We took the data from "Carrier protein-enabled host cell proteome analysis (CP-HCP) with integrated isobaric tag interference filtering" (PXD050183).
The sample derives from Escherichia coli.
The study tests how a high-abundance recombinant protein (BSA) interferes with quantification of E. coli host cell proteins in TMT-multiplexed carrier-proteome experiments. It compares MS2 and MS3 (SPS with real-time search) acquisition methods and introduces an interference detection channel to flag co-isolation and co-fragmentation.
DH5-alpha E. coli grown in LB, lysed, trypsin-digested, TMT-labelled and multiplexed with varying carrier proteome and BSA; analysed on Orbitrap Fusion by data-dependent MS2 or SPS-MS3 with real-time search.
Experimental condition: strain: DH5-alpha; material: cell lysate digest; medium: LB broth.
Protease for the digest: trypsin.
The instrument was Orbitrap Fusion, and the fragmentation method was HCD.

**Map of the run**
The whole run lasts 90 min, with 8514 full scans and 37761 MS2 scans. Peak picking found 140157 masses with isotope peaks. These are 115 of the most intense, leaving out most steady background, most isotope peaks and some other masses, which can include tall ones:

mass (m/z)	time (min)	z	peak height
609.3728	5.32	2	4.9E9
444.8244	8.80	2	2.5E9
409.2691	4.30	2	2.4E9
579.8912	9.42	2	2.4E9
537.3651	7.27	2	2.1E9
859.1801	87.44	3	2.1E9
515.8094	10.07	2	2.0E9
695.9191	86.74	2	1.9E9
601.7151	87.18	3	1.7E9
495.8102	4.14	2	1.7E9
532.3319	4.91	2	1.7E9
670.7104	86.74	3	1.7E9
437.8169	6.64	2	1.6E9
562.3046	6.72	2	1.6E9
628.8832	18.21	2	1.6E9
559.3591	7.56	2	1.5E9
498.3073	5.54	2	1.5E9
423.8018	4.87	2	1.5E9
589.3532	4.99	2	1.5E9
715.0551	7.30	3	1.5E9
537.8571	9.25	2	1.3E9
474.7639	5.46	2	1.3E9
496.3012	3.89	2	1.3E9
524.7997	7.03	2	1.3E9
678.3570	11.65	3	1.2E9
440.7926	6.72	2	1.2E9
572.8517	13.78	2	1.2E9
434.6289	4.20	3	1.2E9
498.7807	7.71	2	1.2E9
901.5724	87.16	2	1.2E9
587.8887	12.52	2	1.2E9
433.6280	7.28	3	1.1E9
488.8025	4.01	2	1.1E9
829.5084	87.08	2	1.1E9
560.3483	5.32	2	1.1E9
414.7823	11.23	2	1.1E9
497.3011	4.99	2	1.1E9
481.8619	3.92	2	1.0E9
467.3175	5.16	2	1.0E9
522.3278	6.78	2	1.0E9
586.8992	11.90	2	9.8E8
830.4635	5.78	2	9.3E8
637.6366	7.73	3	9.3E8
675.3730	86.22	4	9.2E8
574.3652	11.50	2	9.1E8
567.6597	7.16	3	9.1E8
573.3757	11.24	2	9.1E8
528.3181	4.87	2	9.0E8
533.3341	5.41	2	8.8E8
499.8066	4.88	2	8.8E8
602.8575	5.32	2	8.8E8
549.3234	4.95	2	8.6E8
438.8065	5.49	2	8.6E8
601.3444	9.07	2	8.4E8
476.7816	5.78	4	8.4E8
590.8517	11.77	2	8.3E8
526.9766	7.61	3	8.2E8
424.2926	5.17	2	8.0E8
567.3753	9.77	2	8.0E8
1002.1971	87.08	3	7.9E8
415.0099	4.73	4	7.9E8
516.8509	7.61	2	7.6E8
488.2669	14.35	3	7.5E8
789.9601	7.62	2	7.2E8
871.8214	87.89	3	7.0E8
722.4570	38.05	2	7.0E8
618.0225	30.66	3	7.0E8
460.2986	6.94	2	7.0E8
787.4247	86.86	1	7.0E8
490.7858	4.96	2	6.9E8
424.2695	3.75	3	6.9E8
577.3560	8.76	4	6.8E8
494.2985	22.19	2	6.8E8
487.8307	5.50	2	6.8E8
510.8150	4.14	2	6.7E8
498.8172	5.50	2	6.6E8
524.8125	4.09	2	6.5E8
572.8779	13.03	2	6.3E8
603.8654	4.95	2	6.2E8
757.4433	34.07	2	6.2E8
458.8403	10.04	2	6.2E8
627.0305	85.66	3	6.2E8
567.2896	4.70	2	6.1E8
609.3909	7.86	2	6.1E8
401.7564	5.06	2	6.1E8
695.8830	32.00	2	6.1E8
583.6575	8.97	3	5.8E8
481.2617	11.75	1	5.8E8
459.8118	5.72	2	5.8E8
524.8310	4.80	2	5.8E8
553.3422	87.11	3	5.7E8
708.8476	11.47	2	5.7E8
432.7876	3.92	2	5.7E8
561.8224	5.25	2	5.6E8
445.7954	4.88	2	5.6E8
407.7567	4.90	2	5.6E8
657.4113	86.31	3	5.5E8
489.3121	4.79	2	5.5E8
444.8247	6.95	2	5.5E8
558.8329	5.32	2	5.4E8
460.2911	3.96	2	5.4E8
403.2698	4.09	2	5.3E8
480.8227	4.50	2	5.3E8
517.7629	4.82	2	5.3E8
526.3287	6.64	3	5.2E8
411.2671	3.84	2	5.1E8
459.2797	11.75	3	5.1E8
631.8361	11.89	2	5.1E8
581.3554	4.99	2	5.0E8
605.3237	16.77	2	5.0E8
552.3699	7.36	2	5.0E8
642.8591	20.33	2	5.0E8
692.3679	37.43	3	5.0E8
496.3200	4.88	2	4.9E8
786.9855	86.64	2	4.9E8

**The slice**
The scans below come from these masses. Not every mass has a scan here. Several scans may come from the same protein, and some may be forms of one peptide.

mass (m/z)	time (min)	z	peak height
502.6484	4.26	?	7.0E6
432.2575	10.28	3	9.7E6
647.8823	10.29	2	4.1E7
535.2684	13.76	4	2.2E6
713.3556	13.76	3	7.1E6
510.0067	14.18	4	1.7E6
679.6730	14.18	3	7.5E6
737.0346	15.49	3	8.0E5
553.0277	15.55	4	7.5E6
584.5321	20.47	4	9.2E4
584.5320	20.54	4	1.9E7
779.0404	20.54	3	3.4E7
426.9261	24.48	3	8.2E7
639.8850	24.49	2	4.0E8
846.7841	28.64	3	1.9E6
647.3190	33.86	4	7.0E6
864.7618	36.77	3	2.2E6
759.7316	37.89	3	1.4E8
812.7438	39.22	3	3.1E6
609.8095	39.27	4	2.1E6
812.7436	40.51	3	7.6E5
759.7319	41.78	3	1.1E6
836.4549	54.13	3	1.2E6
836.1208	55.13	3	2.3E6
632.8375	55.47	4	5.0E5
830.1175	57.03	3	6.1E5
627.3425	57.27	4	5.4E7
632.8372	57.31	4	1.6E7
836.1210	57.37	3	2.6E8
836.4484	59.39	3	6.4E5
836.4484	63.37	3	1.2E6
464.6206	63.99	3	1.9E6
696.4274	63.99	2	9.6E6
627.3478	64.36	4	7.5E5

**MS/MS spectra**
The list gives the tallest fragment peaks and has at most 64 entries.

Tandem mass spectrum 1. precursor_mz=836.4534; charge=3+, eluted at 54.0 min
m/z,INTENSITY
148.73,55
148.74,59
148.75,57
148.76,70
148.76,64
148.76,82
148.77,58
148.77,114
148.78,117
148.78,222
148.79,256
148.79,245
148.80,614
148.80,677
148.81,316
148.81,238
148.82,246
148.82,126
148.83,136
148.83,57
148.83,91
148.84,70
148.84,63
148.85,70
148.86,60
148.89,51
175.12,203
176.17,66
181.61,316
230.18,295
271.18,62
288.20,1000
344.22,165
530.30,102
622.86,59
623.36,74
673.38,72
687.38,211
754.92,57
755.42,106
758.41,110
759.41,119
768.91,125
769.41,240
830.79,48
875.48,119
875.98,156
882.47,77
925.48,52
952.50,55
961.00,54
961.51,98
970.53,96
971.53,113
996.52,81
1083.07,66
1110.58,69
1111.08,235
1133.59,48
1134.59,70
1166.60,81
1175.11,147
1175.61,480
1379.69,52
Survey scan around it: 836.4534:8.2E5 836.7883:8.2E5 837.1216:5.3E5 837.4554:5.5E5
Peak annotations: 175.12 [y1], 288.20 [y2], 971.53 [y9], 1134.59 [y10], 875.48 [y13(2+)], 344.22 [b1], 530.30 [b2], 758.41 [b4], 622.86 [b6(2+)], 687.38 [b7(2+)], 768.91 [b8(2+)], 925.48 [b11(2+)], 961.00 [b12(2+)], 996.52 [b13(2+)], 1110.58 [b15(2+)], 271.18 [y2-NH3], 952.50 [b12-NH3(2+)], 830.79 [prec-NH3(3+)], 623.36 [b6(2+) M+1], 875.98 [y13(2+) M+1], 961.51 [b12(2+) M+1]
Shortlist:
* [TMT6plex]-NWIDK[TMT6plex]EEYPQ[Deamidated]SAAIDLR [probable, 95%]

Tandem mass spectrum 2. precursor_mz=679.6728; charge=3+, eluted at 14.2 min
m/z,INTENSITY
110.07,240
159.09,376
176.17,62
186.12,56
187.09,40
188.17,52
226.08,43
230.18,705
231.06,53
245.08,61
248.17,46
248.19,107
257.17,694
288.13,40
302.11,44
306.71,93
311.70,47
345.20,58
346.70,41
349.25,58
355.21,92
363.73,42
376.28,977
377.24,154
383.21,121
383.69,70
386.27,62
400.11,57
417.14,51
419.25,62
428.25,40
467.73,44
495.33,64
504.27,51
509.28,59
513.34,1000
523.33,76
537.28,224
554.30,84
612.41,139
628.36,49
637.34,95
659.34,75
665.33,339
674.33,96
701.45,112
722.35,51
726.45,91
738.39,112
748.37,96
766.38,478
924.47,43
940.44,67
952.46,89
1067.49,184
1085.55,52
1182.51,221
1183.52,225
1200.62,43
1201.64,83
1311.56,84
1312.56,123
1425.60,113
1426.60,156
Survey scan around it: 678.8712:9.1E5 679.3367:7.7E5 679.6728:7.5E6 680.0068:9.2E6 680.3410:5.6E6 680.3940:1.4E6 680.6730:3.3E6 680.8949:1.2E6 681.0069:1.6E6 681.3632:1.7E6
Peak annotations: 376.28 [y1], 513.34 [y2], 257.17 [y2(2+)], 612.41 [y3], 306.71 [y3(2+)], 726.45 [y4], 363.73 [y4(2+)], 428.25 [y5(2+)], 1085.55 [y7], 377.24 [b1], 537.28 [b2], 665.33 [b3], 766.38 [b4], 952.46 [b5], 1067.49 [b6], 1182.51 [b7], 1311.56 [b8], 1425.60 [b9], 495.33 [y2-H2O], 355.21 [y4-NH3(2+)], 419.25 [y5-H2O(2+)], 748.37 [b4-H2O], 349.25 [a1], 509.28 [a2], 637.34 [a3], 738.39 [a4], 924.47 [a5], 231.06 [int DD], 245.08 [int DE], 288.13 [int TW], 302.11 [int WD], 110.07 [imm. H], 159.09 [imm. W], 1183.52 [b7 M+1], 1312.56 [b8 M+1], 1426.60 [b9 M+1]
Shortlist:
* [TMT6plex]-FC[Carbamidomethyl]QTWDDENVHK[TMT6plex] [confident, 99%]

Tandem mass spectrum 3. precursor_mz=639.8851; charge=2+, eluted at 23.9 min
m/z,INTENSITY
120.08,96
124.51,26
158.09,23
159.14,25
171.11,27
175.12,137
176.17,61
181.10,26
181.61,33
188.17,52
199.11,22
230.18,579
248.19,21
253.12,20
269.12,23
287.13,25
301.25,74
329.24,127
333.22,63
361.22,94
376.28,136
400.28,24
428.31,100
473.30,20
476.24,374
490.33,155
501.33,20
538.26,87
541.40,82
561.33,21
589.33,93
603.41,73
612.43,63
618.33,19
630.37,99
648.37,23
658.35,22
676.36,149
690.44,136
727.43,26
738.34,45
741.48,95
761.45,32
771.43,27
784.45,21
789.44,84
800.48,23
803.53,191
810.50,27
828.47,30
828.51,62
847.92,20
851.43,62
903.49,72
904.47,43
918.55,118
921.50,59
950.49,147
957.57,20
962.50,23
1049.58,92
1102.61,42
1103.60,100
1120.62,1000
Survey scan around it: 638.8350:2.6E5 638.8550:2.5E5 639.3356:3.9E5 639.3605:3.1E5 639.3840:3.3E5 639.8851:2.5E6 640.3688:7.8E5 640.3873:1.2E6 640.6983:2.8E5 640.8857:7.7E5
Peak annotations: 376.28 [y1], 490.33 [y2], 603.41 [y3], 690.44 [y4], 803.53 [y5], 918.55 [y6], 361.22 [b1], 476.24 [b2], 589.33 [b3], 676.36 [b4], 789.44 [b5], 903.49 [b6], 473.30 [y2-NH3], 658.35 [b4-H2O], 771.43 [b5-H2O], 333.22 [a1], 561.33 [a3], 648.37 [a4], 761.45 [a5]
Shortlist:
* [TMT6plex]-MDLSINK[TMT6plex] [confident, 99%]

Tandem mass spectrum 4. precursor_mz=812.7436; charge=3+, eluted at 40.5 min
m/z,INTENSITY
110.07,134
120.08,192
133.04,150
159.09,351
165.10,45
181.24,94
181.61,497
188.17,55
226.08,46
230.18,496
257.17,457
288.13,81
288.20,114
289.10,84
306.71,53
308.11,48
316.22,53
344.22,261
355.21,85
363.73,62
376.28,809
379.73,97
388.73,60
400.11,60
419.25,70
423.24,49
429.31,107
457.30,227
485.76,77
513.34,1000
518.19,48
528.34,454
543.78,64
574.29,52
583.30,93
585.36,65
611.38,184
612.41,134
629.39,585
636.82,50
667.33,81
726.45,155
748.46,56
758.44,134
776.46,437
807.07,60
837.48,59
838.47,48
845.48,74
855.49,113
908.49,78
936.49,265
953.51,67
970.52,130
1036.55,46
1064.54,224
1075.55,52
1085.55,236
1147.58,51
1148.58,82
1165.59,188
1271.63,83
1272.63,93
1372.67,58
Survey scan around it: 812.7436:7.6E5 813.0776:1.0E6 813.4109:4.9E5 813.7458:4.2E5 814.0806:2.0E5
Compared with scan 2, the neutral mass is about 399.21 Da heavier. Shared peaks include scan 2's y1, y2, y2(2+), y3, y3(2+), y4, y4(2+) and y7. Shifted by that mass: scan 2's b1 to 776.46 (b5 here), b2 to 936.49 (b6 here), b3 to 1064.54 (b7 here), b4 to 1165.59 (b8 here).
Peak annotations: 376.28 [y1], 513.34 [y2], 257.17 [y2(2+)], 612.41 [y3], 306.71 [y3(2+)], 726.45 [y4], 363.73 [y4(2+)], 855.49 [y5], 970.52 [y6], 485.76 [y6(2+)], 1085.55 [y7], 1271.63 [y8], 1372.67 [y9], 344.22 [b1], 457.30 [b2], 528.34 [b3], 629.39 [b4], 776.46 [b5], 936.49 [b6], 1064.54 [b7], 1165.59 [b8], 837.48 [y5-H2O], 838.47 [y5-NH3], 419.25 [y5-H2O(2+)], 953.51 [y6-NH3], 611.38 [b4-H2O], 758.44 [b5-H2O], 1147.58 [b8-H2O], 1148.58 [b8-NH3], 316.22 [a1], 429.31 [a2], 748.46 [a5], 908.49 [a6], 1036.55 [a7], 807.07 [prec-NH3(3+)], 288.13 [int TW], 289.10 [int C[Carbamidomethyl]Q], 308.11 [int FC[Carbamidomethyl]], 110.07 [imm. H], 120.08 [imm. F], 133.04 [imm. C(cam)], 159.09 [imm. W], 1272.63 [y8 M+1]
Shortlist:
* [TMT6plex]-NLATFC[Carbamidomethyl]QTWDDENVHK[TMT6plex] [confident, 99%]

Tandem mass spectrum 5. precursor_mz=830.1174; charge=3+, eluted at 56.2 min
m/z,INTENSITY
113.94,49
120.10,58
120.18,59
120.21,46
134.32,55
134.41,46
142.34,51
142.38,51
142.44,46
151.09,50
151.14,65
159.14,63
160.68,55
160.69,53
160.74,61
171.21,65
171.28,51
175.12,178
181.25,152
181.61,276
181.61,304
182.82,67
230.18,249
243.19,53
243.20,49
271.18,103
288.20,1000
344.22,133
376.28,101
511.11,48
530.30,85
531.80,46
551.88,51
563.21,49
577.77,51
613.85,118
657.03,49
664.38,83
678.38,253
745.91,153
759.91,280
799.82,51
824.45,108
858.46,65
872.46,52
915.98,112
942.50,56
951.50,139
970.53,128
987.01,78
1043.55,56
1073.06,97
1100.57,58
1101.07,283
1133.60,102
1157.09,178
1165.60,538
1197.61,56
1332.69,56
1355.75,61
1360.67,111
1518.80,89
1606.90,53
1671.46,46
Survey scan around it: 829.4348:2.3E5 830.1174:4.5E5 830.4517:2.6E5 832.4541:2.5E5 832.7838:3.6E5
Peak annotations: 175.12 [y1], 288.20 [y2], 970.53 [y9], 1133.60 [y10], 1073.06 [y16(2+)], 344.22 [b1], 530.30 [b2], 613.85 [b6(2+)], 1355.75 [b7], 678.38 [b7(2+)], 1518.80 [b8], 759.91 [b8(2+)], 872.46 [b10(2+)], 915.98 [b11(2+)], 951.50 [b12(2+)], 987.01 [b13(2+)], 1043.55 [b14(2+)], 1101.07 [b15(2+)], 271.18 [y2-NH3], 942.50 [b12-H2O(2+)], 824.45 [prec-NH3(3+)]
Shortlist:
* [TMT6plex]-NWID[Dehydrated]K[TMT6plex]EEYPQSAAIDLR [possible, 50%]
* [TMT6plex]-NWIDK[TMT6plex]E[Dehydrated]EYPQSAAIDLR [unlikely, 35%]

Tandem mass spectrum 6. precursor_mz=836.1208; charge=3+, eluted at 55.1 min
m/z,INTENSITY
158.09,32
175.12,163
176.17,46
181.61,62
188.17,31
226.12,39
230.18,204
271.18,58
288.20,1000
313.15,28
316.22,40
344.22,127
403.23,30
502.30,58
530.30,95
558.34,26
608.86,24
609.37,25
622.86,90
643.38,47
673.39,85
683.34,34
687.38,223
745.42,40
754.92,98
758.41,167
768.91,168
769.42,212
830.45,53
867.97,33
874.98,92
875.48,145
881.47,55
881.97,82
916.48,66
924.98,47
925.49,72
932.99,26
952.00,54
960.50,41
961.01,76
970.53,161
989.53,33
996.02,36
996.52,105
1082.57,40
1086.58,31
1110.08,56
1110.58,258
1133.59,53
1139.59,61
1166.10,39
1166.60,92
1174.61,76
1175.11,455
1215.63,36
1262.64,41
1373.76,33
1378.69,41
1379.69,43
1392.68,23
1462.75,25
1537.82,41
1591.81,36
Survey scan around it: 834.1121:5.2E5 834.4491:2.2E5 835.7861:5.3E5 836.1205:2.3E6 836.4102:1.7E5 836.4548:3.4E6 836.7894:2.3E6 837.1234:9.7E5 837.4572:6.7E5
Relative to scan 1, this peptide measures about 1.00 Da lighter. Shared peaks include scan 1's b1, b2, b4, b6(2+), b7(2+), b8(2+), y1 and y2. Moved by the same mass, divided by the ion's charge: that scan's b11(2+) to 924.98, b12(2+) to 960.50, b13(2+) to 996.02, b15(2+) to 1110.08, y9 to 970.53.
Peak annotations: 175.12 [y1], 288.20 [y2], 403.23 [y3], 745.42 [y7], 970.53 [y9], 1133.59 [y10], 1262.64 [y11], 874.98 [y13(2+)], 344.22 [b1], 530.30 [b2], 643.38 [b3], 758.41 [b4], 558.34 [b5(2+)], 622.86 [b6(2+)], 1373.76 [b7], 687.38 [b7(2+)], 768.91 [b8(2+)], 881.47 [b10(2+)], 924.98 [b11(2+)], 960.50 [b12(2+)], 996.02 [b13(2+)], 1110.08 [b15(2+)], 1166.60 [b16(2+)], 158.09 [y1-NH3], 271.18 [y2-NH3], 916.48 [b11-NH3(2+)], 952.00 [b12-NH3(2+)], 316.22 [a1], 502.30 [a2], 830.45 [prec-NH3(3+)], 226.12 [int PQ], 313.15 [int PQS], 769.42 [b8(2+) M+1], 875.48 [y13(2+) M+1], 881.97 [b10(2+) M+1], 925.49 [b11(2+) M+1], 961.01 [b12(2+) M+1]
Shortlist:
* [TMT6plex]-NWIDK[TMT6plex]EEYPQSAAIDLR [confident, 99%]

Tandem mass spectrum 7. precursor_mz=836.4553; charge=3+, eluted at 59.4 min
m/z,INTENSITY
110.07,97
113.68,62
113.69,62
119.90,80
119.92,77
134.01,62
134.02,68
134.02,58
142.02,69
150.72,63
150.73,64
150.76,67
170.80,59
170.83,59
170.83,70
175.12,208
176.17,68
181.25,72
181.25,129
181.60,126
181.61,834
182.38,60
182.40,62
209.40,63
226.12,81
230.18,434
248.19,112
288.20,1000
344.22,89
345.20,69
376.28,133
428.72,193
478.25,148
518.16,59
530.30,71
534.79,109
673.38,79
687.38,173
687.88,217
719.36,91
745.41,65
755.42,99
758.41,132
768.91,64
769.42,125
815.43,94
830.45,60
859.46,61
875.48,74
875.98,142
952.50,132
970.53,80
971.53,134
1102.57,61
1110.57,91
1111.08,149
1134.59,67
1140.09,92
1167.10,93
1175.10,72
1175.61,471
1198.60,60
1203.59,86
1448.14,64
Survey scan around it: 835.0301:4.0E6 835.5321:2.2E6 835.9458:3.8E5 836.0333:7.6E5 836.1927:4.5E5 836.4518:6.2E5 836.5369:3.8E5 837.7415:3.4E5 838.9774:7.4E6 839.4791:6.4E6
Same precursor as scan 1, but 5 min later. Shared peaks include that scan's b7(2+), b8(2+), b15(2+), y1, y2, y9, y10 and y13(2+).
Peak annotations: 175.12 [y1], 288.20 [y2], 745.41 [y7], 971.53 [y9], 1134.59 [y10], 875.48 [y13(2+)], 344.22 [b1], 530.30 [b2], 758.41 [b4], 687.38 [b7(2+)], 768.91 [b8(2+)], 1110.57 [b15(2+)], 1167.10 [b16(2+)], 952.50 [b12-NH3(2+)], 830.45 [prec-H2O(3+)], 687.88 [b7(2+) M+1], 875.98 [y13(2+) M+1], 1111.08 [b15(2+) M+1]
Shortlist:
* [TMT6plex]-NWIDK[TMT6plex]EEYPQ[Deamidated]SAAIDLR [probable, 85%]
* [TMT6plex]-NWIDK[TMT6plex]EEYPQSAAIDLR via the M+1 peak [unlikely, 5%]

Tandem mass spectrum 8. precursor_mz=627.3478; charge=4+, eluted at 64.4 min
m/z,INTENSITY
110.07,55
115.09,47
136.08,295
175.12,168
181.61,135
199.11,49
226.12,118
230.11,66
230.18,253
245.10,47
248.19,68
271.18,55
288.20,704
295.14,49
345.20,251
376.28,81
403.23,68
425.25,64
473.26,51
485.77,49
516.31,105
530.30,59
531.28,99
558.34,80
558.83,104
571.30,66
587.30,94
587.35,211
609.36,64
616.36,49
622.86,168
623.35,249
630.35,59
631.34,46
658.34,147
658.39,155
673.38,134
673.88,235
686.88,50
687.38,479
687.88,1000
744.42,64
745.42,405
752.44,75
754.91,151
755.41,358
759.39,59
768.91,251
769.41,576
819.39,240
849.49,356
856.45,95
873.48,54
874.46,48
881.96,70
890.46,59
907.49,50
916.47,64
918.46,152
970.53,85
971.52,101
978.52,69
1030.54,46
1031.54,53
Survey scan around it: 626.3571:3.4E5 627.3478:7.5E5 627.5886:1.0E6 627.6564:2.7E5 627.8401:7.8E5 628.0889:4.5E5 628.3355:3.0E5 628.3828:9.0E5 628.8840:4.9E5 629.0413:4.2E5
Same neutral mass as scan 6, in a different charge state, but 9 min later. Shared peaks include scan 6's b6(2+), b7(2+), b8(2+), y1, y2, y3, y7 and y9.
Peak annotations: 175.12 [y1], 288.20 [y2], 403.23 [y3], 516.31 [y4], 587.35 [y5], 658.39 [y6], 745.42 [y7], 873.48 [y8], 970.53 [y9], 485.77 [y9(2+)], 558.34 [b5(2+)], 622.86 [b6(2+)], 687.38 [b7(2+)], 768.91 [b8(2+)], 271.18 [y2-NH3], 856.45 [y8-NH3], 916.47 [b11-NH3(2+)], 230.11 [int SAA], 136.08 [imm. Y]
Shortlist:
* [TMT6plex]-NWIDK[TMT6plex]EEYPQSAAIDLR [confident, 99%]

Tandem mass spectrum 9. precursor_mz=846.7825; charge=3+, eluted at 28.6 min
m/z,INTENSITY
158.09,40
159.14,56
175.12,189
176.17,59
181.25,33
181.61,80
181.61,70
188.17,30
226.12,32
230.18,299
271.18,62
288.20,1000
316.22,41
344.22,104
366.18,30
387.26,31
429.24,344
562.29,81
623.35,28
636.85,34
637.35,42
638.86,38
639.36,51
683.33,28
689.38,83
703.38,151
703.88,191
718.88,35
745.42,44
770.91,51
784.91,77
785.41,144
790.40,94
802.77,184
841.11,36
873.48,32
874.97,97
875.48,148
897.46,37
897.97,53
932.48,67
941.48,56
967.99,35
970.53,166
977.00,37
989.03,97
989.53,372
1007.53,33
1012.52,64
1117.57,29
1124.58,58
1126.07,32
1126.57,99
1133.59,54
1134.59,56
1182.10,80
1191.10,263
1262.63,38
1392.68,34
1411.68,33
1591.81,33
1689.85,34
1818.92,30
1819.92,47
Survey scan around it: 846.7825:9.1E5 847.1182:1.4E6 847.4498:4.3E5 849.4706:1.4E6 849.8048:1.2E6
Against scan 8, this peptide measures about 31.96 Da heavier. Recurring here: scan 8's y1, y2, y7, y8 and y9. Moved by the same mass, divided by the ion's charge: that scan's b6(2+) to 638.86, b7(2+) to 703.38, b8(2+) to 784.91.
Peak annotations: 175.12 [y1], 288.20 [y2], 745.42 [y7], 873.48 [y8], 970.53 [y9], 1133.59 [y10], 1262.63 [y11], 874.97 [y13(2+)], 932.48 [y14(2+)], 989.03 [y15(2+)], 344.22 [b1], 562.29 [b2], 790.40 [b4], 638.86 [b6(2+)], 703.38 [b7(2+)], 784.91 [b8(2+)], 897.46 [b10(2+)], 1126.07 [b15(2+)], 158.09 [y1-NH3], 271.18 [y2-NH3], 967.99 [b12-NH3(2+)], 1117.57 [b15-NH3(2+)], 316.22 [a1], 841.11 [prec-NH3(3+)], 226.12 [int PQ], 639.36 [b6(2+) M+1], 703.88 [b7(2+) M+1], 785.41 [b8(2+) M+1], 875.48 [y13(2+) M+1], 897.97 [b10(2+) M+1], 1134.59 [y10 M+1]
Shortlist:
* [TMT6plex]-NW[Dioxidation]IDK[TMT6plex]EEYPQSAAIDLR [probable, 90%]

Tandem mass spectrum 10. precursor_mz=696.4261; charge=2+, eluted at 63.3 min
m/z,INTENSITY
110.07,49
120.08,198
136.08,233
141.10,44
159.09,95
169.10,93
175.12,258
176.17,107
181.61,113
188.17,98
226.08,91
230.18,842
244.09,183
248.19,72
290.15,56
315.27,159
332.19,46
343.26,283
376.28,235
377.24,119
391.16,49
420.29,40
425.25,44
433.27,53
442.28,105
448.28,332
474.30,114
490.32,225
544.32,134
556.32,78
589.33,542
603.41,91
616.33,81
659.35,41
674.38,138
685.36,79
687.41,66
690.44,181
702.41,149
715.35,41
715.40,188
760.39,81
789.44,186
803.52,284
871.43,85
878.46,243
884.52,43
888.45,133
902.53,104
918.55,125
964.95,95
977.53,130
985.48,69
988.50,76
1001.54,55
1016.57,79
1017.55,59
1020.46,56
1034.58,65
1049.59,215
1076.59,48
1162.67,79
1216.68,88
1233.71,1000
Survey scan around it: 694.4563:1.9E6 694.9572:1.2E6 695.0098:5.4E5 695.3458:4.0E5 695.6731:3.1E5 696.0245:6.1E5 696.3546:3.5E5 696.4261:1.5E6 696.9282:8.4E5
Against scan 3, the neutral mass is about 113.08 Da heavier. Shared peaks include scan 3's y1, y2, y3, y4, y5 and y6. Shifted by that mass: that scan's b1 to 474.30 (b2 here), b2 to 589.33 (b3 here), b3 to 702.41 (b4 here), b4 to 789.44 (b5 here), b5 to 902.53 (b6 here).
Peak annotations: 376.28 [y1], 490.32 [y2], 603.41 [y3], 690.44 [y4], 803.52 [y5], 918.55 [y6], 1049.59 [y7], 343.26 [b1], 474.30 [b2], 589.33 [b3], 702.41 [b4], 789.44 [b5], 902.53 [b6], 1016.57 [b7], 884.52 [b6-H2O], 315.27 [a1], 687.41 [prec-H2O(2+)]
Shortlist:
* [TMT6plex]-LMDLSINK[TMT6plex] [confident, 99%]

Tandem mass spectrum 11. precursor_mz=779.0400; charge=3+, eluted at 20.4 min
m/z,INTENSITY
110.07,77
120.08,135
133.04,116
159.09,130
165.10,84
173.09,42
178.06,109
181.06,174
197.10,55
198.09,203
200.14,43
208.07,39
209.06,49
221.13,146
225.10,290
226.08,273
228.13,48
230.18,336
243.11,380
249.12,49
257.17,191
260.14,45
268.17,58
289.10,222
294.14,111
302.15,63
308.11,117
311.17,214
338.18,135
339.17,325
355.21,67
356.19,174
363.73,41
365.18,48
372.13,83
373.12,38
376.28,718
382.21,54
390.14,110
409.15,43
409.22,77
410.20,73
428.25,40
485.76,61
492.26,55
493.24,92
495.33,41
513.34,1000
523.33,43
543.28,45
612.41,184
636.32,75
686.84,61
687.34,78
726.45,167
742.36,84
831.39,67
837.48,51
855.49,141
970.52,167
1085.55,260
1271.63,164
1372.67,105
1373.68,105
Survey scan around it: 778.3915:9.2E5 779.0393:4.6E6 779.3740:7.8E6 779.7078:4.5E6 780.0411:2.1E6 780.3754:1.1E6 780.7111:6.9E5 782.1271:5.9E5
Compared with scan 4, this peptide measures about 101.11 Da lighter. The peaks in common include that scan's y4, y4(2+), y5, y6, y6(2+), y7, y8 and y9. Shifted by that mass: that scan's b1 to 243.11 (b2 here), b2 to 356.19 (b3 here).
Peak annotations: 376.28 [y1], 513.34 [y2], 257.17 [y2(2+)], 612.41 [y3], 726.45 [y4], 363.73 [y4(2+)], 855.49 [y5], 428.25 [y5(2+)], 970.52 [y6], 485.76 [y6(2+)], 1085.55 [y7], 543.28 [y7(2+)], 1271.63 [y8], 636.32 [y8(2+)], 1372.67 [y9], 686.84 [y9(2+)], 243.11 [b2], 356.19 [b3], 495.33 [y2-H2O], 837.48 [y5-H2O], 742.36 [y10-NH3(2+)], 225.10 [b2-H2O], 226.08 [b2-NH3], 338.18 [b3-H2O], 339.17 [b3-NH3], 409.22 [b4-H2O], 410.20 [b4-NH3], 173.09 [int AT], 200.14 [int NL-CO], 221.13 [int TF-CO], 228.13 [int NL], 249.12 [int TF], 289.10 [int C[Carbamidomethyl]Q], 308.11 [int FC[Carbamidomethyl]], 372.13 [int C[Carbamidomethyl]QT-H2O], 390.14 [int C[Carbamidomethyl]QT], 409.15 [int TFC[Carbamidomethyl]], 110.07 [imm. H], 120.08 [imm. F], 133.04 [imm. C(cam)], 159.09 [imm. W], 687.34 [y9(2+) M+1], 1373.68 [y9 M+1]
Shortlist:
* QNLATFC[Carbamidomethyl]QTWDDENVHK[TMT6plex] [confident, 99%]

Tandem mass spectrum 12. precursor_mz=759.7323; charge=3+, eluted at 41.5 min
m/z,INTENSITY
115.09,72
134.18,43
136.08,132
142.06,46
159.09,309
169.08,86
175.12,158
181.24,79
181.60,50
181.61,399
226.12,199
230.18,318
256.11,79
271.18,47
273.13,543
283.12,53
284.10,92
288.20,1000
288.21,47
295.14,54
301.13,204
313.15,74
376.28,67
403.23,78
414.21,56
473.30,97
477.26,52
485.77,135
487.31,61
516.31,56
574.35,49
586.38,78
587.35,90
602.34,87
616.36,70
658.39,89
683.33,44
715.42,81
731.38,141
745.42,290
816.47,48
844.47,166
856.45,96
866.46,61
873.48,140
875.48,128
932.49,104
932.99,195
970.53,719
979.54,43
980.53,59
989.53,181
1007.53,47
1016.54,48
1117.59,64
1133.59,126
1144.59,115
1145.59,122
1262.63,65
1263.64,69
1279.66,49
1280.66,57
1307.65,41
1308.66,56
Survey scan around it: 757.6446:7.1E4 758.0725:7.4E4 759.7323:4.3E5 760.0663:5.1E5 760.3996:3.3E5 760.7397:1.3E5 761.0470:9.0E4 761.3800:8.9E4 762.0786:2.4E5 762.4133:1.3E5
Compared with scan 6, this peptide measures about 229.17 Da lighter. Recurring here: scan 6's y1, y2, y3, y7, y9, y10 and y11. Moved by the same mass: that scan's b2 to 301.13, b3 to 414.21, b7 to 1144.59.
Peak annotations: 175.12 [y1], 288.20 [y2], 403.23 [y3], 516.31 [y4], 587.35 [y5], 658.39 [y6], 745.42 [y7], 873.48 [y8], 970.53 [y9], 485.77 [y9(2+)], 1133.59 [y10], 1262.63 [y11], 932.49 [y14(2+)], 301.13 [b2], 414.21 [b3], 1144.59 [b7], 1307.65 [b8], 271.18 [y2-NH3], 856.45 [y8-NH3], 477.26 [y9-NH3(2+)], 866.46 [y13-NH3(2+)], 283.12 [b2-H2O], 284.10 [b2-NH3], 273.13 [a2], 1279.66 [a8], 226.12 [int PQ], 295.14 [int PQS-H2O], 313.15 [int PQS], 136.08 [imm. Y], 159.09 [imm. W], 932.99 [y14(2+) M+1], 1145.59 [b7 M+1], 1263.64 [y11 M+1], 1280.66 [a8 M+1], 1308.66 [b8 M+1]
Shortlist:
* NWIDK[TMT6plex]EEYPQSAAIDLR [confident, 99%]

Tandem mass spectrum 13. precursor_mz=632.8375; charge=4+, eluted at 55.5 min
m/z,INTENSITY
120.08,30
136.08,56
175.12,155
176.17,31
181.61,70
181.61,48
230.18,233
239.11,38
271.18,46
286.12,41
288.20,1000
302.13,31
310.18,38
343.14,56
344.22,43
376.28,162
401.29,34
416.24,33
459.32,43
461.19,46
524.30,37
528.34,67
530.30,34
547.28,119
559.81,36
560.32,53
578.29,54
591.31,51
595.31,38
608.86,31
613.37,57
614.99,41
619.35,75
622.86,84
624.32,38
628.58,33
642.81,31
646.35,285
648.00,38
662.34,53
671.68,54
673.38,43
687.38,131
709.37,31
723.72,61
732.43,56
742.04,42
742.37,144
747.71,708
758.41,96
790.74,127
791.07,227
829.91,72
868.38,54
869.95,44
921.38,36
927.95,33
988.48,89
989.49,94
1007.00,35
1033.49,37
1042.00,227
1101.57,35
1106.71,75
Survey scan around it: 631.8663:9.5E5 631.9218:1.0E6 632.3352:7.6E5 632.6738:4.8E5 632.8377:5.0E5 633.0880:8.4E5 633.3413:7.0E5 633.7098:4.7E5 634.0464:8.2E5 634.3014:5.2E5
Peak annotations: nothing assigned
Shortlist: not identified

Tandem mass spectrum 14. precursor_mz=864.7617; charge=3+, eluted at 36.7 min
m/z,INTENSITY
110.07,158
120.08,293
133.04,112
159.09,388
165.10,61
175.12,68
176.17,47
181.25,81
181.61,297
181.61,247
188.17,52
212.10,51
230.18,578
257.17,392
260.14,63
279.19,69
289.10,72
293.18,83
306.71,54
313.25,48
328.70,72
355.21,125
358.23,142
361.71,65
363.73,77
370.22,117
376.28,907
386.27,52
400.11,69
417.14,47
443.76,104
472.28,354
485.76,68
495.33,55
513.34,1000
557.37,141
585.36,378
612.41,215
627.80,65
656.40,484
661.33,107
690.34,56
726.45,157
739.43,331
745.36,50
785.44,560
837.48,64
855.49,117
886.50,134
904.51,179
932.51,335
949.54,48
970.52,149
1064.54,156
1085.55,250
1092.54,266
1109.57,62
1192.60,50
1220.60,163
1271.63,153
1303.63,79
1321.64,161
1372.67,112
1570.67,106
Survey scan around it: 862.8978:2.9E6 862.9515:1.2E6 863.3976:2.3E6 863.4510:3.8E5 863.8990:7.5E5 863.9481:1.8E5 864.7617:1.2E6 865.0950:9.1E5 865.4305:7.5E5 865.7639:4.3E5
Peak annotations: 376.28 [y1], 513.34 [y2], 257.17 [y2(2+)], 612.41 [y3], 306.71 [y3(2+)], 726.45 [y4], 363.73 [y4(2+)], 855.49 [y5], 970.52 [y6], 485.76 [y6(2+)], 1085.55 [y7], 1271.63 [y8], 1372.67 [y9], 358.23 [b1], 472.28 [b2], 585.36 [b3], 656.40 [b4], 785.44 [b5], 932.51 [b6], 1092.54 [b7], 1220.60 [b8], 1321.64 [b9], 495.33 [y2-H2O], 837.48 [y5-H2O], 627.80 [y8-NH3(2+)], 1303.63 [b9-H2O], 557.37 [a3], 904.51 [a6], 1064.54 [a7], 1192.60 [a8], 289.10 [int C[Carbamidomethyl]Q], 417.14 [int WDD], 110.07 [imm. H], 120.08 [imm. F], 133.04 [imm. C(cam)], 159.09 [imm. W]
Shortlist:
* [TMT6plex]-QNLAT[Formyl]FC[Carbamidomethyl]QTWDDENVHK[TMT6plex] [possible, 45%]
* [TMT6plex]-QNLATFC[Carbamidomethyl]QT[Formyl]WDDENVHK[TMT6plex] [unlikely, 35%]

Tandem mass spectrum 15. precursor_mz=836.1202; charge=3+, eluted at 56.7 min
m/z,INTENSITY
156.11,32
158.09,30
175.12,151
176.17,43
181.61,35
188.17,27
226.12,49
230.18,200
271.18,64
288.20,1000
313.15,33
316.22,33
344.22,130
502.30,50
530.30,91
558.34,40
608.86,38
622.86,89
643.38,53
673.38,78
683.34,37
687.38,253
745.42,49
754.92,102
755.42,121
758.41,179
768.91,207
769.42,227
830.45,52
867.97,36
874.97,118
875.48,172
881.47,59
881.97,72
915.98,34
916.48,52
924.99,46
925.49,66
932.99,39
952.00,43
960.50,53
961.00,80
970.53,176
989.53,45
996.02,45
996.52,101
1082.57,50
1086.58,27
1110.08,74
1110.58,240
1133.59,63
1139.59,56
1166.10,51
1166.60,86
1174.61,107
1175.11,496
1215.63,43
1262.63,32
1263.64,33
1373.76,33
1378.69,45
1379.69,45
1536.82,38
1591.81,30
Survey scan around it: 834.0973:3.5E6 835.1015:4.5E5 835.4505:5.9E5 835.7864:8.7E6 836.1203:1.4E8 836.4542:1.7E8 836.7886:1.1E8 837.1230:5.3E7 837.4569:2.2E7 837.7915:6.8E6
The same precursor as scan 6, but 2 min later. Recurring here: scan 6's b16(2+), y1, y2, y7, y9, y10, y11 and y13(2+).
Peak annotations: 175.12 [y1], 288.20 [y2], 745.42 [y7], 970.53 [y9], 1133.59 [y10], 1262.63 [y11], 874.97 [y13(2+)], 344.22 [b1], 530.30 [b2], 643.38 [b3], 758.41 [b4], 558.34 [b5(2+)], 622.86 [b6(2+)], 1373.76 [b7], 687.38 [b7(2+)], 1536.82 [b8], 768.91 [b8(2+)], 881.47 [b10(2+)], 924.99 [b11(2+)], 960.50 [b12(2+)], 996.02 [b13(2+)], 1110.08 [b15(2+)], 1166.60 [b16(2+)], 158.09 [y1-NH3], 271.18 [y2-NH3], 915.98 [b11-H2O(2+)], 916.48 [b11-NH3(2+)], 952.00 [b12-NH3(2+)], 316.22 [a1], 502.30 [a2], 830.45 [prec-NH3(3+)], 226.12 [int PQ], 313.15 [int PQS], 769.42 [b8(2+) M+1], 875.48 [y13(2+) M+1], 881.97 [b10(2+) M+1], 925.49 [b11(2+) M+1], 961.00 [b12(2+) M+1], 996.52 [b13(2+) M+1], 1263.64 [y11 M+1]
Shortlist:
* [TMT6plex]-NWIDK[TMT6plex]EEYPQSAAIDLR [confident, 99%]

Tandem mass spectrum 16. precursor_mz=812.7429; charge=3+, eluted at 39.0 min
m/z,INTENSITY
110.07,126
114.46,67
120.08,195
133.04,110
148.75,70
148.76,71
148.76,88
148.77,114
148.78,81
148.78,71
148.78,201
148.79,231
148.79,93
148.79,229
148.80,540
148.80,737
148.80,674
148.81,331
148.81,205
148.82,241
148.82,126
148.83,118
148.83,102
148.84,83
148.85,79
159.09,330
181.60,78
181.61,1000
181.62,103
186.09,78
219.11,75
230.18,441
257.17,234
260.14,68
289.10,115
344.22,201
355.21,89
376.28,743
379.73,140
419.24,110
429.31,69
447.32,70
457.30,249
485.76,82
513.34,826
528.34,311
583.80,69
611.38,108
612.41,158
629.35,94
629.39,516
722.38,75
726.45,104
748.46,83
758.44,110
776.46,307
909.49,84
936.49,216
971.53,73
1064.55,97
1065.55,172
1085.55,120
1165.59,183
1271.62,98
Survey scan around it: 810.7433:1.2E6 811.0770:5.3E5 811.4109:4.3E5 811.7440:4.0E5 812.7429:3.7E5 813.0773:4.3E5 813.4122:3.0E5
The same precursor as scan 4, but 2 min earlier. Shared peaks include scan 4's y1, y2, y2(2+), y3, y4, y6(2+), y7 and y8.
Peak annotations: 376.28 [y1], 513.34 [y2], 257.17 [y2(2+)], 612.41 [y3], 726.45 [y4], 485.76 [y6(2+)], 1085.55 [y7], 1271.62 [y8], 344.22 [b1], 457.30 [b2], 528.34 [b3], 629.39 [b4], 776.46 [b5], 936.49 [b6], 1064.55 [b7], 1165.59 [b8], 355.21 [y4-NH3(2+)], 419.24 [y5-H2O(2+)], 611.38 [b4-H2O], 758.44 [b5-H2O], 429.31 [a2], 748.46 [a5], 289.10 [int C[Carbamidomethyl]Q], 110.07 [imm. H], 120.08 [imm. F], 133.04 [imm. C(cam)], 159.09 [imm. W]
Shortlist:
* [TMT6plex]-NLATFC[Carbamidomethyl]QTWDDENVHK[TMT6plex] [confident, 99%]

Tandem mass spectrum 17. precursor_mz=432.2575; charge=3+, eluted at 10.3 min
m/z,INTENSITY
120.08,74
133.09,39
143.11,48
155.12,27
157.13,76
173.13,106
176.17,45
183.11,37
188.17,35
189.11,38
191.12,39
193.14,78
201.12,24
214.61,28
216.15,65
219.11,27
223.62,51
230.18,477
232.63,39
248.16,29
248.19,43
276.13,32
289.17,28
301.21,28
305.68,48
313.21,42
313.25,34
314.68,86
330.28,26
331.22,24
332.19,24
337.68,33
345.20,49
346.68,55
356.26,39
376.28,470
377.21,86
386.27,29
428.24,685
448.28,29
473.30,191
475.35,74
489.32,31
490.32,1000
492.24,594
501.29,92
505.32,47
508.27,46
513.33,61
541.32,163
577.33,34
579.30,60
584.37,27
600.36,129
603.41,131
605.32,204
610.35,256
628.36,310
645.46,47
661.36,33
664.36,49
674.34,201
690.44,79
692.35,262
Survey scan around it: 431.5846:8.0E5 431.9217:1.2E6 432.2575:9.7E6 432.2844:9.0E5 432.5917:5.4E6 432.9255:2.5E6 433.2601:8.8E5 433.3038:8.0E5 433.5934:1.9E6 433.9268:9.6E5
Compared with scan 3, the neutral mass is about 16.00 Da heavier. Shared peaks include that scan's y1, y2, y3 and y4. Shifted by that mass: that scan's b1 to 377.21, b2 to 492.24, b3 to 605.32, b4 to 692.35.
Peak annotations: 376.28 [y1], 490.32 [y2], 603.41 [y3], 690.44 [y4], 377.21 [b1], 492.24 [b2], 605.32 [b3], 692.35 [b4], 473.30 [y2-NH3], 428.24 [b2-CH4SO], 541.32 [b3-CH4SO], 628.36 [b4-CH4SO], 674.34 [b4-H2O], 577.33 [a3], 664.36 [a4]
Shortlist:
* [TMT6plex]-M[Oxidation]DLSINK[TMT6plex] [confident, 99%]

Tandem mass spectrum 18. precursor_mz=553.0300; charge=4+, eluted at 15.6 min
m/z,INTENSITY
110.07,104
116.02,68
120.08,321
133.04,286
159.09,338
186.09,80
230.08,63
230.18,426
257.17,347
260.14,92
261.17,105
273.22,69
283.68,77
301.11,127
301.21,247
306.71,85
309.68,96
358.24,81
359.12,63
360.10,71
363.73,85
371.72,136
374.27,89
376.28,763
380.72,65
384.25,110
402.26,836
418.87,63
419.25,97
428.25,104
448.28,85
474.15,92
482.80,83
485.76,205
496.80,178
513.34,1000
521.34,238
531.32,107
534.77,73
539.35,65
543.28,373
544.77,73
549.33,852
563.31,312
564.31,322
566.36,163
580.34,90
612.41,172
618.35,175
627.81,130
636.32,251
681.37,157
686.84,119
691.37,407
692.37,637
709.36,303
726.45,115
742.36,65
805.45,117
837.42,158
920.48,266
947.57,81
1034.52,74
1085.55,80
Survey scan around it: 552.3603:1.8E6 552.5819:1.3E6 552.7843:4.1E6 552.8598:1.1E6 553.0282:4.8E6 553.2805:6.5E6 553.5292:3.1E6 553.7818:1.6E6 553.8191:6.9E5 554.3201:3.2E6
Against scan 11, this peptide measures about 126.01 Da lighter. Shared peaks include that scan's y4, y4(2+), y5(2+), y6(2+), y7, y7(2+), y8(2+) and y9(2+).
Peak annotations: 376.28 [y1], 513.34 [y2], 257.17 [y2(2+)], 612.41 [y3], 306.71 [y3(2+)], 726.45 [y4], 363.73 [y4(2+)], 428.25 [y5(2+)], 485.76 [y6(2+)], 1085.55 [y7], 543.28 [y7(2+)], 636.32 [y8(2+)], 686.84 [y9(2+)], 301.21 [b1], 402.26 [b2], 549.33 [b3], 709.36 [b4], 837.42 [b5], 419.25 [y5-H2O(2+)], 534.77 [y7-NH3(2+)], 627.81 [y8-NH3(2+)], 742.36 [y10-NH3(2+)], 384.25 [b2-H2O], 531.32 [b3-H2O], 273.22 [a1], 374.27 [a2], 521.34 [a3], 681.37 [a4], 359.12 [int DEN], 360.10 [int DDE], 110.07 [imm. H], 120.08 [imm. F], 133.04 [imm. C(cam)], 159.09 [imm. W]
Shortlist:
* [TMT6plex]-ATFC[Carbamidomethyl]QTWDDENVHK[TMT6plex] [confident, 99%]

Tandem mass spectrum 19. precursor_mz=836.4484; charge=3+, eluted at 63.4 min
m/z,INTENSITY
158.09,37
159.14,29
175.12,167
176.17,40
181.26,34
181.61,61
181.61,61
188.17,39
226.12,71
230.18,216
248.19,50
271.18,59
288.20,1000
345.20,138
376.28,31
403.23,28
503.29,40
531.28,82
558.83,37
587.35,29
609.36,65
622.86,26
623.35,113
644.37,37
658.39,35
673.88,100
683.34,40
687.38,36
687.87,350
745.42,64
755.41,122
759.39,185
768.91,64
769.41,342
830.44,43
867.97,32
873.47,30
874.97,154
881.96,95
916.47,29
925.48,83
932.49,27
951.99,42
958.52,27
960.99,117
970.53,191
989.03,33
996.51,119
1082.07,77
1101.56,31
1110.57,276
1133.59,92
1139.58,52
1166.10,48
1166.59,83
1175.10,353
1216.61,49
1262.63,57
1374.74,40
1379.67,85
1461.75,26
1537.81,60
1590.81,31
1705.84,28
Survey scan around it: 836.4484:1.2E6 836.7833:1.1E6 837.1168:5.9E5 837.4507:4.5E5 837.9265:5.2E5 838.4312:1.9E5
Same precursor as scan 1, but 9 min later. A modification may sit on another residue here, which would move the fragments between the two sites. The peaks in common include that scan's b11(2+), b12(2+), b13(2+), b15(2+), y1 and y2.
Peak annotations: 175.12 [y1], 288.20 [y2], 403.23 [y3], 587.35 [y5], 658.39 [y6], 745.42 [y7], 873.47 [y8], 970.53 [y9], 1133.59 [y10], 1262.63 [y11], 874.97 [y13(2+)], 932.49 [y14(2+)], 989.03 [y15(2+)], 1082.07 [y16(2+)], 345.20 [b1], 531.28 [b2], 644.37 [b3], 759.39 [b4], 558.83 [b5(2+)], 623.35 [b6(2+)], 1374.74 [b7], 687.87 [b7(2+)], 1537.81 [b8], 769.41 [b8(2+)], 881.96 [b10(2+)], 925.48 [b11(2+)], 960.99 [b12(2+)], 996.51 [b13(2+)], 1110.57 [b15(2+)], 158.09 [y1-NH3], 271.18 [y2-NH3], 916.47 [b11-H2O(2+)], 951.99 [b12-H2O(2+)], 1101.56 [b15-H2O(2+)], 503.29 [a2], 830.44 [prec-H2O(3+)], 226.12 [int PQ]
Shortlist:
* [TMT6plex]-N[Deamidated]WIDK[TMT6plex]EEYPQSAAIDLR [confident, 99%]

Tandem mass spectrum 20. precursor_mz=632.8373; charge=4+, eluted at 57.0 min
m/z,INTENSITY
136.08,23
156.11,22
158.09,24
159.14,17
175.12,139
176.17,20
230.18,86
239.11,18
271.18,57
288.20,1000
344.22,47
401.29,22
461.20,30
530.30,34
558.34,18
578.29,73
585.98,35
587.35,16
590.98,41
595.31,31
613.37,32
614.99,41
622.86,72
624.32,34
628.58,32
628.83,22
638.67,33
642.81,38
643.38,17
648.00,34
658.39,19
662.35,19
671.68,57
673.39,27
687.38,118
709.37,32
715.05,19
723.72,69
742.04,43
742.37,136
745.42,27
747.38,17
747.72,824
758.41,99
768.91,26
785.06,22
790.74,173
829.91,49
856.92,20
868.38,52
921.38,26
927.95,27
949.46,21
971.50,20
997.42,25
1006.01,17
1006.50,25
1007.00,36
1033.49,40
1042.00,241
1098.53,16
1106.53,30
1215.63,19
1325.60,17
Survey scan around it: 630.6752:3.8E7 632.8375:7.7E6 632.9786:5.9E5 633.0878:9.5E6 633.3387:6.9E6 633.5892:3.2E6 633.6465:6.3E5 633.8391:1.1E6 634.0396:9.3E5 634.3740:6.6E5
Peak annotations: nothing assigned
Shortlist: none found

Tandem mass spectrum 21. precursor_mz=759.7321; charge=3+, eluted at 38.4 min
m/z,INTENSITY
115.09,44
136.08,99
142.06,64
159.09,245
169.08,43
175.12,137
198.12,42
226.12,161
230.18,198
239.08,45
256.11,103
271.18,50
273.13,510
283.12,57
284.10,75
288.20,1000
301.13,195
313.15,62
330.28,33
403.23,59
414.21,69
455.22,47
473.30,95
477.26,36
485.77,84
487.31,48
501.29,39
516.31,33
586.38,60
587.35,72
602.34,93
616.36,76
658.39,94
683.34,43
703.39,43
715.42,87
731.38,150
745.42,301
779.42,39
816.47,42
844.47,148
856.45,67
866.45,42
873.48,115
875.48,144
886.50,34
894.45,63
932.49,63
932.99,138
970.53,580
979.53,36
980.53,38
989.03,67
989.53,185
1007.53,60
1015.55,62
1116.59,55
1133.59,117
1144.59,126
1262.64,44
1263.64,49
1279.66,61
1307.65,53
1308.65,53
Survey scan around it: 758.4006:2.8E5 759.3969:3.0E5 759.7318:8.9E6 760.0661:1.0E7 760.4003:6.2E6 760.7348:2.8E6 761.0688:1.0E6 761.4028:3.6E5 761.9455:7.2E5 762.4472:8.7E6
Same precursor as scan 12, but 3 min earlier. The peaks in common include that scan's y6, y7, y8, y9, y9(2+), y10, y11 and y14(2+).
Peak annotations: 175.12 [y1], 288.20 [y2], 403.23 [y3], 516.31 [y4], 587.35 [y5], 658.39 [y6], 745.42 [y7], 873.48 [y8], 970.53 [y9], 485.77 [y9(2+)], 1133.59 [y10], 1262.64 [y11], 932.49 [y14(2+)], 989.03 [y15(2+)], 301.13 [b2], 414.21 [b3], 886.50 [b5], 1015.55 [b6], 1144.59 [b7], 1307.65 [b8], 271.18 [y2-NH3], 856.45 [y8-NH3], 477.26 [y9-NH3(2+)], 866.45 [y13-NH3(2+)], 283.12 [b2-H2O], 284.10 [b2-NH3], 273.13 [a2], 1116.59 [a7], 1279.66 [a8], 198.12 [int PQ-CO], 226.12 [int PQ], 313.15 [int PQS], 455.22 [int PQSAA], 136.08 [imm. Y], 159.09 [imm. W], 932.99 [y14(2+) M+1], 1263.64 [y11 M+1], 1308.65 [b8 M+1]
Shortlist:
* NWIDK[TMT6plex]EEYPQSAAIDLR [confident, 99%]

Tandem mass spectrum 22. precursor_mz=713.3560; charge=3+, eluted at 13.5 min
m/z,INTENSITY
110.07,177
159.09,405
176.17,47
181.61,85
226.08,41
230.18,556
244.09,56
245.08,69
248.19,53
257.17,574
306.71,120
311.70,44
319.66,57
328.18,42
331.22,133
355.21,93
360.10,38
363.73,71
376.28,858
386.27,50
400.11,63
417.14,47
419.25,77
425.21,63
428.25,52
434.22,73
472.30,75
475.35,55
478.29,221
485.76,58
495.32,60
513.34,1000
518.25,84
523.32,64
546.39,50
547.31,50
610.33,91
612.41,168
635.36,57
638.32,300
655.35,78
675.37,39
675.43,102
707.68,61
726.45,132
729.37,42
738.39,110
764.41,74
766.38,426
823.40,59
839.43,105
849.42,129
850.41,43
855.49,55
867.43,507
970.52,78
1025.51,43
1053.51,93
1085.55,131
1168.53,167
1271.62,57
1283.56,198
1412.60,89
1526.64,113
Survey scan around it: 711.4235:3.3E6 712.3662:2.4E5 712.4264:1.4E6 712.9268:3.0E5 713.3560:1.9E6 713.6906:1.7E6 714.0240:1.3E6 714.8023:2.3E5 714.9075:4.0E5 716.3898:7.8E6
Compared with scan 18, the neutral mass is about 71.04 Da lighter. Recurring here: scan 18's y2(2+), y3, y3(2+), y4, y4(2+), y5(2+), y6(2+) and y7. Moved by the same mass: that scan's b2 to 331.22 (b1 here), b3 to 478.29 (b2 here), b4 to 638.32 (b3 here), b5 to 766.38 (b4 here).
Peak annotations: 376.28 [y1], 513.34 [y2], 257.17 [y2(2+)], 612.41 [y3], 306.71 [y3(2+)], 726.45 [y4], 363.73 [y4(2+)], 855.49 [y5], 428.25 [y5(2+)], 970.52 [y6], 485.76 [y6(2+)], 1085.55 [y7], 1271.62 [y8], 331.22 [b1], 478.29 [b2], 638.32 [b3], 766.38 [b4], 867.43 [b5], 1053.51 [b6], 1168.53 [b7], 1283.56 [b8], 1412.60 [b9], 1526.64 [b10], 355.21 [y4-NH3(2+)], 419.25 [y5-H2O(2+)], 849.42 [b5-H2O], 850.41 [b5-NH3], 610.33 [a3], 738.39 [a4], 839.43 [a5], 1025.51 [a6], 707.68 [prec-NH3(3+)], 226.08 [int EN-H2O], 244.09 [int EN], 245.08 [int DE], 360.10 [int DDE], 417.14 [int WDD], 110.07 [imm. H], 159.09 [imm. W]
Shortlist:
* [TMT6plex]-TFC[Carbamidomethyl]QTWDDENVHK[TMT6plex] [confident, 99%]

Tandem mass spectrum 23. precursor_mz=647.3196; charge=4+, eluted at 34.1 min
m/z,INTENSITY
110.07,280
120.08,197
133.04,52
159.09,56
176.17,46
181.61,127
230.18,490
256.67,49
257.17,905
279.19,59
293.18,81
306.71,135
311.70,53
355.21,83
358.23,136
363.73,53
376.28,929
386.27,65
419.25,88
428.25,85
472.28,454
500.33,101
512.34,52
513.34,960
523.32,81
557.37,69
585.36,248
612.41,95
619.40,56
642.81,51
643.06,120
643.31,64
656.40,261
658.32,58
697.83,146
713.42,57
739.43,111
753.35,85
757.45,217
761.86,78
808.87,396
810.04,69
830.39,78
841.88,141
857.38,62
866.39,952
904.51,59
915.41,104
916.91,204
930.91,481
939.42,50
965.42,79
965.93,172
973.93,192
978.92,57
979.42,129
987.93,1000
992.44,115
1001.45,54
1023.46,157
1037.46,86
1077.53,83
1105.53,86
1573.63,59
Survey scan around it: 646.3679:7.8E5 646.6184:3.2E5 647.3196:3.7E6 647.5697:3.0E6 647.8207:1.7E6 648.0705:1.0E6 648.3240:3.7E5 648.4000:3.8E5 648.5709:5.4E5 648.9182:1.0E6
Relative to scan 11, the neutral mass is about 251.15 Da heavier. Shared peaks include that scan's y1, y2, y2(2+), y3, y4(2+) and y5(2+).
Peak annotations: 376.28 [y1], 513.34 [y2], 257.17 [y2(2+)], 612.41 [y3], 306.71 [y3(2+)], 363.73 [y4(2+)], 428.25 [y5(2+)], 697.83 [y9(2+)], 761.86 [y10(2+)], 841.88 [y11(2+)], 915.41 [y12(2+)], 965.93 [y13(2+)], 1001.45 [y14(2+)], 358.23 [b1], 472.28 [b2], 585.36 [b3], 656.40 [b4], 757.45 [b5], 904.51 [b6], 355.21 [y4-NH3(2+)], 419.25 [y5-H2O(2+)], 753.35 [y10-NH3(2+)], 992.44 [y14-H2O(2+)], 739.43 [b5-H2O], 557.37 [a3], 642.81 [prec-H2O(4+)], 643.06 [prec-NH3(4+)], 110.07 [imm. H], 120.08 [imm. F], 133.04 [imm. C(cam)], 159.09 [imm. W], 643.31 [prec-NH3(4+) M+1]
Shortlist:
* [TMT6plex]-QNLATFC[Carbamidomethyl]QTWDDENVHK[TMT6plex], carrying a sodium ion in place of a proton (+21.982 Da) at an undetermined site [probable, 90%]

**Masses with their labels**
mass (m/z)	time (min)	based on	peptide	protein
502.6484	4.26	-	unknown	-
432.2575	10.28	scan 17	[TMT6plex]-M[Oxidation]DLSINK[TMT6plex]	gadB (or a close relative)
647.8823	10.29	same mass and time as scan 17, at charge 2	[TMT6plex]-M[Oxidation]DLSINK[TMT6plex]	gadB (or a close relative)
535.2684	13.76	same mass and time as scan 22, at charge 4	[TMT6plex]-TFC[Carbamidomethyl]QTWDDENVHK[TMT6plex]	gadB (or a close relative)
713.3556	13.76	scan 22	[TMT6plex]-TFC[Carbamidomethyl]QTWDDENVHK[TMT6plex]	gadB (or a close relative)
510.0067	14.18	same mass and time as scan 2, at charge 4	[TMT6plex]-FC[Carbamidomethyl]QTWDDENVHK[TMT6plex]	gadB (or a close relative)
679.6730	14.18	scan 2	[TMT6plex]-FC[Carbamidomethyl]QTWDDENVHK[TMT6plex]	gadB (or a close relative)
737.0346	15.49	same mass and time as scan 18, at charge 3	[TMT6plex]-ATFC[Carbamidomethyl]QTWDDENVHK[TMT6plex]	gadB (or a close relative)
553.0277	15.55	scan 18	[TMT6plex]-ATFC[Carbamidomethyl]QTWDDENVHK[TMT6plex]	gadB (or a close relative)
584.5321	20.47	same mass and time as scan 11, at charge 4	QNLATFC[Carbamidomethyl]QTWDDENVHK[TMT6plex]	gadB (or a close relative)
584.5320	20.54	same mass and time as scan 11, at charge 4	QNLATFC[Carbamidomethyl]QTWDDENVHK[TMT6plex]	gadB (or a close relative)
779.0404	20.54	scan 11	QNLATFC[Carbamidomethyl]QTWDDENVHK[TMT6plex]	gadB (or a close relative)
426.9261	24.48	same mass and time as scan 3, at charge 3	[TMT6plex]-MDLSINK[TMT6plex]	gadB (or a close relative)
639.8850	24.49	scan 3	[TMT6plex]-MDLSINK[TMT6plex]	gadB (or a close relative)
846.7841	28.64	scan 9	[TMT6plex]-NW[Dioxidation]IDK[TMT6plex]EEYPQSAAIDLR	gadB (or a close relative)
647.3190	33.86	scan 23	[TMT6plex]-QNLATFC[Carbamidomethyl]QTWDDENVHK[TMT6plex] and a sodium ion in place of a proton (+21.982 Da), position not fixed by the fragments	gadB (or a close relative)
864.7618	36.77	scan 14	[TMT6plex]-QNLAT[Formyl]FC[Carbamidomethyl]QTWDDENVHK[TMT6plex] (site uncertain)	gadB (or a close relative)
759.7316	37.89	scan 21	NWIDK[TMT6plex]EEYPQSAAIDLR	gadB (or a close relative)
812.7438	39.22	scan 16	[TMT6plex]-NLATFC[Carbamidomethyl]QTWDDENVHK[TMT6plex]	gadB (or a close relative)
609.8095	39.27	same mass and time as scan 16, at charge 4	[TMT6plex]-NLATFC[Carbamidomethyl]QTWDDENVHK[TMT6plex]	gadB (or a close relative)
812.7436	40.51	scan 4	[TMT6plex]-NLATFC[Carbamidomethyl]QTWDDENVHK[TMT6plex]	gadB (or a close relative)
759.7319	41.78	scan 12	NWIDK[TMT6plex]EEYPQSAAIDLR	gadB (or a close relative)
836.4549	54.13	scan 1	[TMT6plex]-NWIDK[TMT6plex]EEYPQ[Deamidated]SAAIDLR	gadB (or a close relative)
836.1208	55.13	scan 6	[TMT6plex]-NWIDK[TMT6plex]EEYPQSAAIDLR	gadB (or a close relative)
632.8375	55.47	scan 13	unknown	-
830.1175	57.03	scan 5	[TMT6plex]-NWID[Dehydrated]K[TMT6plex]EEYPQSAAIDLR (site uncertain)	gadB (or a close relative)
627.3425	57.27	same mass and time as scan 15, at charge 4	[TMT6plex]-NWIDK[TMT6plex]EEYPQSAAIDLR	gadB (or a close relative)
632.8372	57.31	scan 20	unknown	-
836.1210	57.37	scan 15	[TMT6plex]-NWIDK[TMT6plex]EEYPQSAAIDLR	gadB (or a close relative)
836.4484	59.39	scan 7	[TMT6plex]-NWIDK[TMT6plex]EEYPQ[Deamidated]SAAIDLR	gadB (or a close relative)
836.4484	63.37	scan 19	[TMT6plex]-N[Deamidated]WIDK[TMT6plex]EEYPQSAAIDLR	gadB (or a close relative)
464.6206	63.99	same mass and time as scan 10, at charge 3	[TMT6plex]-LMDLSINK[TMT6plex]	gadB (or a close relative)
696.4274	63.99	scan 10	[TMT6plex]-LMDLSINK[TMT6plex]	gadB (or a close relative)
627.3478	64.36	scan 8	[TMT6plex]-NWIDK[TMT6plex]EEYPQSAAIDLR	gadB (or a close relative)

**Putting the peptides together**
- Scans 1, 2, 3, 4, 5, 6, 7, 8, 9, 10, 11, 12, 14, 15, 16, 17, 18, 19, 21, 22 and 23: 8 peptides of Glutamate decarboxylase beta (gadB, P69911). These scans cover residues 58-99 of its 466 residues. Each could also come from a close relative.